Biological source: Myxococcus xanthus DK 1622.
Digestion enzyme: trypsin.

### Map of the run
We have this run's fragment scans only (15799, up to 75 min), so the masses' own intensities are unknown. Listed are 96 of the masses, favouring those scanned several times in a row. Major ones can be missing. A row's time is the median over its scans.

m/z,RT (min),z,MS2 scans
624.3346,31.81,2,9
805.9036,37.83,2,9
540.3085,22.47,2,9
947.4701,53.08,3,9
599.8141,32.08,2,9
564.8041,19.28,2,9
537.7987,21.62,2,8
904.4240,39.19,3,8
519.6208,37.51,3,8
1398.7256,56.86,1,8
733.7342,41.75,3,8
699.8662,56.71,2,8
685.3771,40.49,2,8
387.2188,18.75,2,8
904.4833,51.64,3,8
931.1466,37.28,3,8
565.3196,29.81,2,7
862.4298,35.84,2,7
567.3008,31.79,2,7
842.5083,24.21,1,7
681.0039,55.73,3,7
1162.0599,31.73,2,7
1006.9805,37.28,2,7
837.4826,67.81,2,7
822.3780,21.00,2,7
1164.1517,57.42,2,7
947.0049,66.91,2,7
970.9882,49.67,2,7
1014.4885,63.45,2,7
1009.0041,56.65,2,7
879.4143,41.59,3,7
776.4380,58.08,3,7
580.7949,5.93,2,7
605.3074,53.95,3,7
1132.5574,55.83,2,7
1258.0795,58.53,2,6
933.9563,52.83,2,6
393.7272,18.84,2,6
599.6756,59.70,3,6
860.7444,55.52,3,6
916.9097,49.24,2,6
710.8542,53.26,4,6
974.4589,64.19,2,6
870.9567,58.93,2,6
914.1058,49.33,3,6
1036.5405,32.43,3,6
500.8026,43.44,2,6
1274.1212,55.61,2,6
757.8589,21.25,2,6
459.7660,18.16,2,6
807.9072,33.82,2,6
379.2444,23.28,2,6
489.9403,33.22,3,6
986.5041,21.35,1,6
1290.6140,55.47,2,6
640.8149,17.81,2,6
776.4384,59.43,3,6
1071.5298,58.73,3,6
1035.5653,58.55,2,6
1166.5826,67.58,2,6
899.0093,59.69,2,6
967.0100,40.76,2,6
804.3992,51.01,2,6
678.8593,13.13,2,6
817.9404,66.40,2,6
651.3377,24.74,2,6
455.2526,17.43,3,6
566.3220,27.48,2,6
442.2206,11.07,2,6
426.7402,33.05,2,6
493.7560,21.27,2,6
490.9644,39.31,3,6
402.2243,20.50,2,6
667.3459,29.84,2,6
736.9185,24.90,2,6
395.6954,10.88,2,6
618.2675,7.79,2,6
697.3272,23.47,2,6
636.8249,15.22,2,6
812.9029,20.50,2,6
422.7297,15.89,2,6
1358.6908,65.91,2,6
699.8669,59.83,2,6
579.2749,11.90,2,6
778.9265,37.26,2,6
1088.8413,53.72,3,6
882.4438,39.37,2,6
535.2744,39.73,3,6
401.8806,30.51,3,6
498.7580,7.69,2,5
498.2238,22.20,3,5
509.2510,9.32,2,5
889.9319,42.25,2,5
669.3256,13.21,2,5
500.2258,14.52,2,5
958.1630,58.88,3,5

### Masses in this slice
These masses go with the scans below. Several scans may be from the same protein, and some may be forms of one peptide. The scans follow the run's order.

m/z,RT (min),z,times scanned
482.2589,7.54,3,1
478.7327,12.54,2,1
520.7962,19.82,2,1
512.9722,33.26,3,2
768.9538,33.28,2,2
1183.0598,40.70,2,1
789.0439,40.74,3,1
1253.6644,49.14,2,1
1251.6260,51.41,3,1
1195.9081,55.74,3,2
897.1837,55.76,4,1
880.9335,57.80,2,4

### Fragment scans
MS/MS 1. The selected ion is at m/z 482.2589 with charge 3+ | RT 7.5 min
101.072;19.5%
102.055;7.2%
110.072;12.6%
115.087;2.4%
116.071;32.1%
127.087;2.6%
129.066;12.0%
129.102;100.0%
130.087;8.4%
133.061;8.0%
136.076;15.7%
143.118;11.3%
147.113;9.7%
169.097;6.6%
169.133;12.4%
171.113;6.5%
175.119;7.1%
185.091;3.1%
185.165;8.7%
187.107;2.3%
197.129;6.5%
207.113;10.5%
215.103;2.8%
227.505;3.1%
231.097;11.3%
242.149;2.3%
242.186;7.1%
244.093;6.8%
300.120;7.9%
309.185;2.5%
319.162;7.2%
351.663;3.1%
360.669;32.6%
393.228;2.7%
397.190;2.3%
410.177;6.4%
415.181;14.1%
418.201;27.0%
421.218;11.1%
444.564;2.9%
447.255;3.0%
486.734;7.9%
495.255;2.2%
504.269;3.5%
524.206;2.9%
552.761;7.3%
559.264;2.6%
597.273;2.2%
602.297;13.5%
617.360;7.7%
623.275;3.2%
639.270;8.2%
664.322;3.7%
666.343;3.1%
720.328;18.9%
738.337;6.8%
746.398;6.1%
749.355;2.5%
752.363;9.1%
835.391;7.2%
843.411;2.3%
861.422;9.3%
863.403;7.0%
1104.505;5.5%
Rank 1: LKVDQDEAVKGDK (0.99)
Protein: Conserved domain protein (MXAN_3968, Q1D5C5)
Peak assignments: 101.072 = Imm-Q, 102.055 = Imm-E, 129.102 = y1-H2O, 130.087 = y1-NH3, 147.113 = y1, 242.186 = b2, 309.185 = y6^2+, 319.162 = y3, 444.564 = y12^3+, 447.255 = y4, 486.734 = y9-NH3^2+, 495.255 = y9^2+, 552.761 = y10^2+, 602.297 = y11^2+, 617.360 = y6, 666.343 = y12^2+, 746.398 = y7, 843.411 = y8-H2O, 861.422 = y8, 1104.505 = y10

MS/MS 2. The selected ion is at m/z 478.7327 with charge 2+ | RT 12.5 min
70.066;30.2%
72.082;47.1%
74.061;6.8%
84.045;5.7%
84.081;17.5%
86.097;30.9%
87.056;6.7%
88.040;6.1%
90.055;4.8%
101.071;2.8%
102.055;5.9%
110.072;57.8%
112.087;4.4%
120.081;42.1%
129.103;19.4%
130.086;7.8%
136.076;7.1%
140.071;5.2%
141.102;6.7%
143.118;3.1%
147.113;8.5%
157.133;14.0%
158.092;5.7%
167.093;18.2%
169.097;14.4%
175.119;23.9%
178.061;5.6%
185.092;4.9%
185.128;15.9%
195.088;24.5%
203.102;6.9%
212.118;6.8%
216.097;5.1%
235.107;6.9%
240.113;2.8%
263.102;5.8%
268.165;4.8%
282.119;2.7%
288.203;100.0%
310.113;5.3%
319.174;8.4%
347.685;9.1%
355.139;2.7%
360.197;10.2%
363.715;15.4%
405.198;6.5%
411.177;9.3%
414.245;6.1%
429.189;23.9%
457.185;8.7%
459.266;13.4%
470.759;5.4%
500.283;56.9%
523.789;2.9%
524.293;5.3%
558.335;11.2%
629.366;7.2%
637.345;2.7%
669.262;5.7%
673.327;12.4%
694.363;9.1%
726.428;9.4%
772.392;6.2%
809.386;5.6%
Rank 1: FDGHPDLR (0.99)
Protein: NADH-quinone oxidoreductase subunit C (nuoC, Q1D8S6)
Peak assignments: 70.066 = Imm-P, 86.097 = Imm-L/I, 88.040 = Imm-D, 110.072 = Imm-H, 112.087 = Imm-R-NH3, 120.081 = Imm-F, 158.092 = y1-NH3, 167.093 = internal GH-CO, 175.119 = y1, 195.088 = internal GH, 235.107 = a2, 263.102 = b2, 288.203 = y2, 310.113 = internal DGH, 319.174 = y5^2+, 347.685 = y6^2+, 405.198 = y7^2+, 429.189 = a4, 457.185 = b4, 500.283 = y4, 637.345 = y5, 669.262 = b6, 694.363 = y6, 809.386 = y7

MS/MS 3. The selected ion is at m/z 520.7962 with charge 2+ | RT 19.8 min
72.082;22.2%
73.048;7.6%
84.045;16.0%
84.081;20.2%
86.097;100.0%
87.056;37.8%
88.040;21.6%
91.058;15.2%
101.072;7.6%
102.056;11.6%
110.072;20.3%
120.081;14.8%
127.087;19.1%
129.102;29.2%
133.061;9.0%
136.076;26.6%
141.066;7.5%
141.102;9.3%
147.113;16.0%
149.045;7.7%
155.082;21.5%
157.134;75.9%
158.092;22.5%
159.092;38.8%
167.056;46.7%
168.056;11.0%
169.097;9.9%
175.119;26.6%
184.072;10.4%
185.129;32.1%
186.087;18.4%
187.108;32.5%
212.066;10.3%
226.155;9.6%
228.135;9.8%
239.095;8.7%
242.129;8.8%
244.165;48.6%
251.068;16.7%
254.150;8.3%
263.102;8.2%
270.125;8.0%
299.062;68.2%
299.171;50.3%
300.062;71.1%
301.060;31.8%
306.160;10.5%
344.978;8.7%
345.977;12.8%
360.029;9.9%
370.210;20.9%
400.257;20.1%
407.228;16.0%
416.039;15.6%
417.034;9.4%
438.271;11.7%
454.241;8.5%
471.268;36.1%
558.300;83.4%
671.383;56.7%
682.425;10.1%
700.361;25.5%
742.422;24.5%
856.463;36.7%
Rank 1: ALNALSPAQR (0.99)
Protein: Uncharacterized protein (MXAN_0173, Q1DFW7)
Peak assignments: 84.045 = Imm-Q-NH3, 86.097 = Imm-L/I, 87.056 = Imm-N, 101.072 = Imm-Q, 157.134 = a2, 158.092 = y1-NH3, 175.119 = y1, 185.129 = b2, 299.171 = b3, 370.210 = b4, 454.241 = y4-NH3, 471.268 = y4, 558.300 = y5, 671.383 = y6, 742.422 = y7, 856.463 = y8

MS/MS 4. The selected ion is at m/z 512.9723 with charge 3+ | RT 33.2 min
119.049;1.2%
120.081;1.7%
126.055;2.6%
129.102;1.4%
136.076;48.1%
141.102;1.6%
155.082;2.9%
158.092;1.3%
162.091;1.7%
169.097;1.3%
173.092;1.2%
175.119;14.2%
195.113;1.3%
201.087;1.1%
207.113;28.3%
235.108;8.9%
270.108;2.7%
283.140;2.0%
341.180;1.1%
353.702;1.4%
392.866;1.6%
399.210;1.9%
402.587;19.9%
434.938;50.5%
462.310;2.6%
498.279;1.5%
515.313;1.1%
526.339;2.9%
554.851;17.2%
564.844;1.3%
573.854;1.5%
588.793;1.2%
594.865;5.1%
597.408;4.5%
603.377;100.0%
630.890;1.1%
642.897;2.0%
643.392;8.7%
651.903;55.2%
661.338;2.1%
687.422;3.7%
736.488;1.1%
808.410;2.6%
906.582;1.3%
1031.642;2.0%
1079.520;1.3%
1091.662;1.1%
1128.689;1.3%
Rank 1: YAPPGQAVRPLLVR (0.99)
Protein: Uncharacterized protein (MXAN_2462, Q1D9J1)
Peak assignments: 136.076 = Imm-Y, 141.102 = internal AP-CO, 155.082 = internal PG, 158.092 = y1-NH3, 169.097 = internal AP, 175.119 = y1, 195.113 = internal PP, 207.113 = a2, 235.108 = b2, 283.140 = internal PGQ, 402.587 = y11^3+, 434.938 = y12^3+, 462.310 = y8^2+, 526.339 = y9^2+, 554.851 = y10^2+, 594.865 = y11-NH3^2+, 597.408 = y5, 603.377 = y11^2+, 643.392 = y12-NH3^2+, 651.903 = y12^2+, 687.422 = y13^2+, 736.488 = y6-NH3, 906.582 = y8-NH3, 1091.662 = y10-NH3
Likely co-fragmented peptide: EAYPGDVFYVHSR, 3+, precursor 513.91. Ions: 201.087 = b2, 399.210 = y3, 498.279 = y4, 661.338 = y5, 808.410 = y6, 1079.520 = y9

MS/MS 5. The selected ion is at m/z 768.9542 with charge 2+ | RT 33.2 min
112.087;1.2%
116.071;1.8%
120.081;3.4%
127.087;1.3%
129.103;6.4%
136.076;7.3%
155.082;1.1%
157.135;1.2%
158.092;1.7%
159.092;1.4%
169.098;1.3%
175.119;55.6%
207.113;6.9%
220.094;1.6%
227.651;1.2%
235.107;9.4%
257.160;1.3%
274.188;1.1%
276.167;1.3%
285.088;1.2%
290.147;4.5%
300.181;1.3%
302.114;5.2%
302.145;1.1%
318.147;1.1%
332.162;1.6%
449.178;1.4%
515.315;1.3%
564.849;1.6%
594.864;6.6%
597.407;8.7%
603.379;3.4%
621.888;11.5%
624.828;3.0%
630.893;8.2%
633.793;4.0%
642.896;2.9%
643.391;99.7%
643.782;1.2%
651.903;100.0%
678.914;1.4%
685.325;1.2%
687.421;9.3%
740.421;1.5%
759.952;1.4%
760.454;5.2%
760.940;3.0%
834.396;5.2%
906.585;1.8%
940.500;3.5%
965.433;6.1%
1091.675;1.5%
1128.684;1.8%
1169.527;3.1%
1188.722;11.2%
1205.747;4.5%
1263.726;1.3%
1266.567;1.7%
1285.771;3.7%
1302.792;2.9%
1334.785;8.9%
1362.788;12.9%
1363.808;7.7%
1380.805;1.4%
Same neutral mass as scan 4, in a different charge state and at about the same time. Recurring here: that scan's b2, y1, y5, y11^2+, y12^2+ and y13^2+.
Rank 1: YAPPGQAVRPLLVR (0.99)
Protein: Uncharacterized protein (MXAN_2462, Q1D9J1)
Peak assignments: 112.087 = Imm-R-NH3, 127.087 = internal PG-CO, 136.076 = Imm-Y, 155.082 = internal PG, 158.092 = y1-NH3, 169.098 = internal AP, 175.119 = y1, 207.113 = a2, 235.107 = b2, 257.160 = y2-NH3, 274.188 = y2, 332.162 = b3, 594.864 = y11-NH3^2+, 597.407 = y5, 603.379 = y11^2+, 643.391 = y12-NH3^2+, 651.903 = y12^2+, 678.914 = y13-NH3^2+, 685.325 = b7, 687.421 = y13^2+, 759.952 = p-H2O^2+, 906.585 = y8-NH3, 940.500 = b9, 1091.675 = y10-NH3, 1188.722 = y11-NH3, 1205.747 = y11, 1263.726 = b12, 1285.771 = y12-NH3, 1302.792 = y12, 1334.785 = a13, 1362.788 = b13

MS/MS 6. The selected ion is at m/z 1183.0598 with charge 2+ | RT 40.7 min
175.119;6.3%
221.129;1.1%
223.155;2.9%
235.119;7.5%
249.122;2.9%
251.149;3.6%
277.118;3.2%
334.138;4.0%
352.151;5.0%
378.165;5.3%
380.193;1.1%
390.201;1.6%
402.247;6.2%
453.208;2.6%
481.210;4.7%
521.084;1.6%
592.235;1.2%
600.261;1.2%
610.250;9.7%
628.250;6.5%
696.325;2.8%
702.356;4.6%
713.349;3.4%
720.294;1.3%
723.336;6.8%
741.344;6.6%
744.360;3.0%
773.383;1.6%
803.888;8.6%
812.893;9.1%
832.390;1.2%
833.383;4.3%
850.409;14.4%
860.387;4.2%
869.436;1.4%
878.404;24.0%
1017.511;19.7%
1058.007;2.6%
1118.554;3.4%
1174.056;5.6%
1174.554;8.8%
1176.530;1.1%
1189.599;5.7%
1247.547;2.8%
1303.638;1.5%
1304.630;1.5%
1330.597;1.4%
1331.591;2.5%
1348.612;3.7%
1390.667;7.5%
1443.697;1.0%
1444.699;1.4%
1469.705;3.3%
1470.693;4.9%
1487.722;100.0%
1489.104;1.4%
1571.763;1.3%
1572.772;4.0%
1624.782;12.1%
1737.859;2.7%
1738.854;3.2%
Rank 1: SYTFELHPSNATPFAGNEGAVR (0.99)
Protein: Uncharacterized protein (MXAN_2462, Q1D9J1)
Peak assignments: 175.119 = y1, 221.129 = internal TF-CO, 223.155 = internal LH-CO, 235.119 = internal HP, 249.122 = internal TF, 251.149 = internal LH, 277.118 = internal FE, 334.138 = b3-H2O, 352.151 = b3, 378.165 = internal TFE, 380.193 = internal ELH, 390.201 = internal FEL, 402.247 = y4, 481.210 = b4-H2O, 610.250 = b5-H2O, 702.356 = y7, 713.349 = a6, 723.336 = b13^2+, 741.344 = b6, 744.360 = y15^2+, 773.383 = y8, 803.888 = y16-H2O^2+, 812.893 = y16^2+, 832.390 = b15^2+, 850.409 = a7, 860.387 = b7-H2O, 869.436 = y17^2+, 878.404 = b7, 1017.511 = y10, 1058.007 = y20^2+, 1118.554 = y11, 1174.056 = p-H2O^2+, 1174.554 = p-NH3^2+, 1176.530 = b10, 1189.599 = y12, 1303.638 = y13, 1304.630 = y13 isotope, 1330.597 = b12-H2O, 1331.591 = b12-NH3, 1348.612 = b12, 1390.667 = y14, 1469.705 = y15-H2O, 1470.693 = y15-NH3, 1487.722 = y15, 1624.782 = y16, 1737.859 = y17, 1738.854 = y17 isotope

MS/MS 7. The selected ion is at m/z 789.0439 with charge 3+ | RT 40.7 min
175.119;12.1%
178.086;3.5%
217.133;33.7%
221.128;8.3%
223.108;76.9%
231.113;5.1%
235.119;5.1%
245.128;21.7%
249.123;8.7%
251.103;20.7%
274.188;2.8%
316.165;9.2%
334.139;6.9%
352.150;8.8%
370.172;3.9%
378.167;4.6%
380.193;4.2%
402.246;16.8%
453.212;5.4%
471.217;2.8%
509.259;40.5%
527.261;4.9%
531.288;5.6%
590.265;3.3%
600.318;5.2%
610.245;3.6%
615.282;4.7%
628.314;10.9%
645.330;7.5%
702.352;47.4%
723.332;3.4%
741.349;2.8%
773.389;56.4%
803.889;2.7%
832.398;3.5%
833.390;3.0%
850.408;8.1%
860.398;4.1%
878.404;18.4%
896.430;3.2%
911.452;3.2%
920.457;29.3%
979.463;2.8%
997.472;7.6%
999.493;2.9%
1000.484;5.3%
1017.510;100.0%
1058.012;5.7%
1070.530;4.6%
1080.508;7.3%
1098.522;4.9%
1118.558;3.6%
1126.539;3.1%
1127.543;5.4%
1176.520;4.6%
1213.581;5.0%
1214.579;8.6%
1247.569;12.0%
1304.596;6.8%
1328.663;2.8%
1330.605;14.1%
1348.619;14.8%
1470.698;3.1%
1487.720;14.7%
The same neutral mass as scan 6, at another charge and at about the same time. The peaks in common include scan 6's y1, y4, y7, y8, y10, y11, y15 and y20^2+.
Rank 1: SYTFELHPSNATPFAGNEGAVR (0.99)
Protein: Uncharacterized protein (MXAN_2462, Q1D9J1)
Peak assignments: 175.119 = y1, 217.133 = internal PF-CO, 221.128 = internal TF-CO, 223.108 = a2, 231.113 = internal TF-H2O, 235.119 = internal HP, 245.128 = internal PF, 249.123 = internal TF, 251.103 = b2, 274.188 = y2, 316.165 = internal PFA, 334.139 = b3-H2O, 352.150 = b3, 370.172 = internal PSNA, 378.167 = internal TFE, 380.193 = internal ELH, 402.246 = y4, 471.217 = internal PSNAT, 509.259 = y10^2+, 527.261 = internal FELH, 531.288 = y5, 610.245 = b5-H2O, 615.282 = b11-H2O^2+, 645.330 = y6, 702.352 = y7, 723.332 = b13^2+, 741.349 = b6, 773.389 = y8, 803.889 = y16-H2O^2+, 832.398 = b15^2+, 850.408 = a7, 860.398 = b7-H2O, 878.404 = b7, 920.457 = y9, 999.493 = y10-H2O, 1000.484 = y10-NH3, 1017.510 = y10, 1058.012 = y20^2+, 1118.558 = y11, 1247.569 = b11, 1330.605 = b12-H2O, 1348.619 = b12, 1470.698 = y15-NH3, 1487.720 = y15

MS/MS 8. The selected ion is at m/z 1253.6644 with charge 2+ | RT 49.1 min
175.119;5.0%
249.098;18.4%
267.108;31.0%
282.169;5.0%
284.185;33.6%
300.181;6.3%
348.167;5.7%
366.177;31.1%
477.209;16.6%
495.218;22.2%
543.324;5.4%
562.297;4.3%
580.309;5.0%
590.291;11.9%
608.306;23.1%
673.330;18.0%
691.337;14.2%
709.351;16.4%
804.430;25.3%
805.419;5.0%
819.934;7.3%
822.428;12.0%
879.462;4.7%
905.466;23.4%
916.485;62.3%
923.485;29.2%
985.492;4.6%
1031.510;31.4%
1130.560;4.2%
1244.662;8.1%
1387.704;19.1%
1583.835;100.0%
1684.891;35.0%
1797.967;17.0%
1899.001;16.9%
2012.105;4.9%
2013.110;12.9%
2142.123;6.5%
Rank 1: EHVELTLTPVGSLVDGSAGTPVTAR (0.99)
Protein: Uncharacterized protein (MXAN_2462, Q1D9J1)
Peak assignments: 175.119 = y1, 249.098 = b2-H2O, 267.108 = b2, 348.167 = b3-H2O, 366.177 = b3, 477.209 = b4-H2O, 495.218 = b4, 543.324 = y5, 580.309 = a5, 590.291 = b5-H2O, 608.306 = b5, 691.337 = b6-H2O, 709.351 = b6, 804.430 = b7-H2O, 822.428 = b7, 905.466 = b8-H2O, 916.485 = y10, 923.485 = b8, 1031.510 = y11, 1244.662 = p-H2O^2+, 1387.704 = y15, 1583.835 = y17, 1684.891 = y18, 1797.967 = y19, 1899.001 = y20, 2012.105 = y21, 2142.123 = b22-H2O

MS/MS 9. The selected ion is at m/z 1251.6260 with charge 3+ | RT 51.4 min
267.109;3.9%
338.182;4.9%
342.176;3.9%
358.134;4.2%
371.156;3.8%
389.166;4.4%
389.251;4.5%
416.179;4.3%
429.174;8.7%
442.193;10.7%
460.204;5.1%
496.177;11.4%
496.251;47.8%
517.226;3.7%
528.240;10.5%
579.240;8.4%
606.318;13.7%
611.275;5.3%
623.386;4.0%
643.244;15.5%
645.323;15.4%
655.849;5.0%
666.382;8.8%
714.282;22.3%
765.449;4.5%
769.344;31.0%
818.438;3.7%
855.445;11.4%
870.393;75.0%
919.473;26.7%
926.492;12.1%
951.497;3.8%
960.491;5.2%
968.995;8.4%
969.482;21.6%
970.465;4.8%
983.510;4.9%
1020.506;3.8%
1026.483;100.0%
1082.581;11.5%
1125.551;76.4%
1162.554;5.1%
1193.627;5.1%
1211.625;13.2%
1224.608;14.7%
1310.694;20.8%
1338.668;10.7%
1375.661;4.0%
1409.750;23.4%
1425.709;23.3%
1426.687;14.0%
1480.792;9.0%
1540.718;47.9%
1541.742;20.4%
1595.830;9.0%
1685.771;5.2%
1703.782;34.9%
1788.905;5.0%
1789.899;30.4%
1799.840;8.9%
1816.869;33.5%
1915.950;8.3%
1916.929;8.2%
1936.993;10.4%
Rank 1: ATDTAGKPLAGVEVVADNQVLYDSNVVGVTGTDGTYR (0.99)
Protein: Uncharacterized protein (MXAN_2462, Q1D9J1)
Peak assignments: 338.182 = y2, 342.176 = internal NQV, 358.134 = internal DNQ, 371.156 = b4-H2O, 389.166 = b4, 416.179 = internal DSNV, 429.174 = internal ADNQ, 442.193 = b5-H2O, 460.204 = b5, 496.251 = y4, 517.226 = b6, 606.318 = b13^2+, 611.275 = y5, 645.323 = b7, 655.849 = b14^2+, 769.344 = y7, 855.445 = b9, 870.393 = y8, 919.473 = b19^2+, 926.492 = b10, 960.491 = b20-NH3^2+, 968.995 = b20^2+, 983.510 = b11, 1026.483 = y10, 1082.581 = b12, 1125.551 = y11, 1193.627 = b13-H2O, 1211.625 = b13, 1224.608 = y12, 1310.694 = b14, 1338.668 = y13, 1409.750 = b15, 1425.709 = y14, 1480.792 = b16, 1540.718 = y15, 1595.830 = b17, 1685.771 = y16-H2O, 1703.782 = y16, 1789.899 = b36^2+, 1799.840 = y17-NH3, 1816.869 = y17, 1915.950 = y18, 1936.993 = b20

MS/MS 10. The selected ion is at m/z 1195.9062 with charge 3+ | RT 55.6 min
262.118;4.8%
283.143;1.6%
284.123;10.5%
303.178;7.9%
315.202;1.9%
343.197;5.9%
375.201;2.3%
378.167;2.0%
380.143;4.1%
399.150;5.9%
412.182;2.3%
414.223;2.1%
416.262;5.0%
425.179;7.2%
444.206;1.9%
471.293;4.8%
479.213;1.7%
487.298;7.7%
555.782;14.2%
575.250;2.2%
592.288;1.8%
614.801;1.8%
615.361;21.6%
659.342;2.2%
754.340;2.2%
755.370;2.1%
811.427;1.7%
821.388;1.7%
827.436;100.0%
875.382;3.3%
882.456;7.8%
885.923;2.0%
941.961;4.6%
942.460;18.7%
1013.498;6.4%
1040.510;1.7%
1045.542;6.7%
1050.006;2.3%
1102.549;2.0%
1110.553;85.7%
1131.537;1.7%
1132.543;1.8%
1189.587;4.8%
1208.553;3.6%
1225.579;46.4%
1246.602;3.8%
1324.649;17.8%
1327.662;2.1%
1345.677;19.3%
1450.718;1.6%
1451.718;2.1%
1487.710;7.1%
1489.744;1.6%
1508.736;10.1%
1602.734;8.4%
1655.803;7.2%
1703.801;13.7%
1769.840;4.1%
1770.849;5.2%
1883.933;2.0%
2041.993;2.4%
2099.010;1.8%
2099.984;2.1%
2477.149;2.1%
Rank 1: LTGAKPEGGAYGSGVYFNLTDYVDPADPDQALQR (0.99)
Protein: Uncharacterized protein (MXAN_2462, Q1D9J1)
Peak assignments: 262.118 = internal FN, 284.123 = internal PEG, 303.178 = y2, 315.202 = a4, 343.197 = b4, 375.201 = internal FNL, 378.167 = internal DYV, 380.143 = internal TDY, 399.150 = internal DPAD, 412.182 = internal PDQA, 414.223 = y7^2+, 416.262 = y3, 425.179 = internal YFN, 444.206 = internal NLTD, 471.293 = b5, 479.213 = internal TDYV, 487.298 = y4, 555.782 = y10^2+, 614.801 = b14-H2O^2+, 615.361 = y5, 811.427 = b9, 827.436 = y7, 882.456 = b10, 941.961 = b19^2+, 942.460 = y8, 1013.498 = y9, 1045.542 = b11, 1050.006 = b21^2+, 1102.549 = b12, 1110.553 = y10, 1131.537 = b22^2+, 1189.587 = b13, 1208.553 = y11-NH3, 1225.579 = y11, 1246.602 = b14, 1324.649 = y12, 1327.662 = b15-H2O, 1345.677 = b15, 1487.710 = y13, 1508.736 = b16, 1602.734 = y14, 1655.803 = b17, 1703.801 = y15, 1769.840 = b18, 1770.849 = b18 isotope, 2099.010 = b21

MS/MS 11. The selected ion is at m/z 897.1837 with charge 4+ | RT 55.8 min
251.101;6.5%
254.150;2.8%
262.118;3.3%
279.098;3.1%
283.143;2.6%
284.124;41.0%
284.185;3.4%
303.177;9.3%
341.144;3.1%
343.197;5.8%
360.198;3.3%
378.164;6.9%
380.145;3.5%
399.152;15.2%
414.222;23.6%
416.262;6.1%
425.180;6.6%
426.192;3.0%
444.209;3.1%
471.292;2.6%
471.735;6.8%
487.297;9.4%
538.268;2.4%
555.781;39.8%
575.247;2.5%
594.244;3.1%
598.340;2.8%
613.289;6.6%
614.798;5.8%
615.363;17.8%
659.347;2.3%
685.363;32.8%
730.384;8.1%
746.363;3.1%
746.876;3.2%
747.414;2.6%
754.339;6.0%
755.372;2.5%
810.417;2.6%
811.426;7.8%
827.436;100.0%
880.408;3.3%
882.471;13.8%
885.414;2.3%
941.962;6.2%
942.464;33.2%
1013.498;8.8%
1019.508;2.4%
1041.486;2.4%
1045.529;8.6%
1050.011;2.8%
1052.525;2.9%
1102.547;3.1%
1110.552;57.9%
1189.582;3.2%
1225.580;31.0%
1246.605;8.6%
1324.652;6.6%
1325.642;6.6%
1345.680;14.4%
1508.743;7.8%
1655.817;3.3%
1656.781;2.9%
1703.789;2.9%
The same neutral mass as scan 10, in a different charge state and at about the same time. Shared peaks include that scan's y7^2+, y8, y9, y10, y10^2+, y11, y12 and y15.
Rank 1: LTGAKPEGGAYGSGVYFNLTDYVDPADPDQALQR (0.99)
Protein: Uncharacterized protein (MXAN_2462, Q1D9J1)
Peak assignments: 251.101 = internal DY-CO, 254.150 = b3-H2O, 262.118 = internal FN, 279.098 = internal DY, 284.124 = internal PEG, 303.177 = y2, 341.144 = internal PDQ, 343.197 = b4, 378.164 = internal DYV, 380.145 = internal TDY, 399.152 = internal DPAD, 414.222 = y7^2+, 416.262 = y3, 425.180 = internal YFN, 444.209 = internal NLTD, 471.292 = b5, 471.735 = y8^2+, 487.297 = y4, 538.268 = internal YFNL, 555.781 = y10^2+, 575.247 = internal PEGGAY, 613.289 = y11^2+, 614.798 = b14-H2O^2+, 615.363 = y5, 730.384 = y6, 746.363 = b16-NH3^2+, 810.417 = y7-NH3, 811.426 = b9, 827.436 = y7, 882.471 = b10, 941.962 = b19^2+, 942.464 = y8, 1013.498 = y9, 1041.486 = b21-NH3^2+, 1045.529 = b11, 1050.011 = b21^2+, 1102.547 = b12, 1110.552 = y10, 1189.582 = b13, 1225.580 = y11, 1246.605 = b14, 1324.652 = y12, 1345.680 = b15, 1508.743 = b16, 1655.817 = b17, 1703.789 = y15

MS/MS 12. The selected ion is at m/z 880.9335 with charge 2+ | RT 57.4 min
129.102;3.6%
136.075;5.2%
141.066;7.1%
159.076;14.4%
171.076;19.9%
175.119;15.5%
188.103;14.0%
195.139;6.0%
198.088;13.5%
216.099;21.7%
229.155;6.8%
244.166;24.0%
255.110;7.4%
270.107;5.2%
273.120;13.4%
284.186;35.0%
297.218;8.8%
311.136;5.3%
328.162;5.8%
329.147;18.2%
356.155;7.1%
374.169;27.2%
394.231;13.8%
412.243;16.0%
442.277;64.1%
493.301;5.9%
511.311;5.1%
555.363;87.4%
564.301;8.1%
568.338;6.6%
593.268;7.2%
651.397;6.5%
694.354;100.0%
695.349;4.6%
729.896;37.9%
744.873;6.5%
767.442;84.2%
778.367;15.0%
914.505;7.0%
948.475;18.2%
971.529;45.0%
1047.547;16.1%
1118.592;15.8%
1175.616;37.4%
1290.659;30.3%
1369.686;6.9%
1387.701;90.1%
Rank 1: GTNTPDGFGFPDLPLGR (0.99)
Protein: Uncharacterized protein (MXAN_2462, Q1D9J1)
Peak assignments: 141.066 = b2-H2O, 159.076 = b2, 175.119 = y1, 188.103 = internal TN-CO, 198.088 = internal TN-H2O, 216.099 = internal TN, 255.110 = b3-H2O, 270.107 = internal PDG, 273.120 = b3, 356.155 = b4-H2O, 374.169 = b4, 442.277 = y4, 555.363 = y5, 694.354 = y13^2+, 744.873 = y14^2+, 767.442 = y7, 914.505 = y8, 971.529 = y9, 1118.592 = y10, 1175.616 = y11, 1290.659 = y12, 1369.686 = y13-H2O, 1387.701 = y13

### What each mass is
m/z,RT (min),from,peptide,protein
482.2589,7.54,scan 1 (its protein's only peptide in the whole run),LKVDQDEAVKGDK,Conserved domain protein (Q1D5C5) (rests on one peptide)
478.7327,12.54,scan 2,FDGHPDLR,nuoC
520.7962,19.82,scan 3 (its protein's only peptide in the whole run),ALNALSPAQR,Uncharacterized protein (Q1DFW7) (rests on one peptide)
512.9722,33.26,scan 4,YAPPGQAVRPLLVR,Uncharacterized protein (Q1D9J1)
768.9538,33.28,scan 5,YAPPGQAVRPLLVR,Uncharacterized protein (Q1D9J1)
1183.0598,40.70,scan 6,SYTFELHPSNATPFAGNEGAVR,Uncharacterized protein (Q1D9J1)
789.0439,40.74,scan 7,SYTFELHPSNATPFAGNEGAVR,Uncharacterized protein (Q1D9J1)
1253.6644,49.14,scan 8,EHVELTLTPVGSLVDGSAGTPVTAR,Uncharacterized protein (Q1D9J1)
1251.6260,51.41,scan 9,ATDTAGKPLAGVEVVADNQVLYDSNVVGVTGTDGTYR,Uncharacterized protein (Q1D9J1)
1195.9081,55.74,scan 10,LTGAKPEGGAYGSGVYFNLTDYVDPADPDQALQR,Uncharacterized protein (Q1D9J1)
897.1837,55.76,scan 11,LTGAKPEGGAYGSGVYFNLTDYVDPADPDQALQR,Uncharacterized protein (Q1D9J1)
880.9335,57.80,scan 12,GTNTPDGFGFPDLPLGR,Uncharacterized protein (Q1D9J1)

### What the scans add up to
- Scans 4, 5, 6, 7, 8, 9, 10, 11 and 12: 6 peptides of Uncharacterized protein (MXAN_2462, Q1D9J1). These scans cover residues 79-115, 139-160, 166-241 and 248-261 of its 293 residues.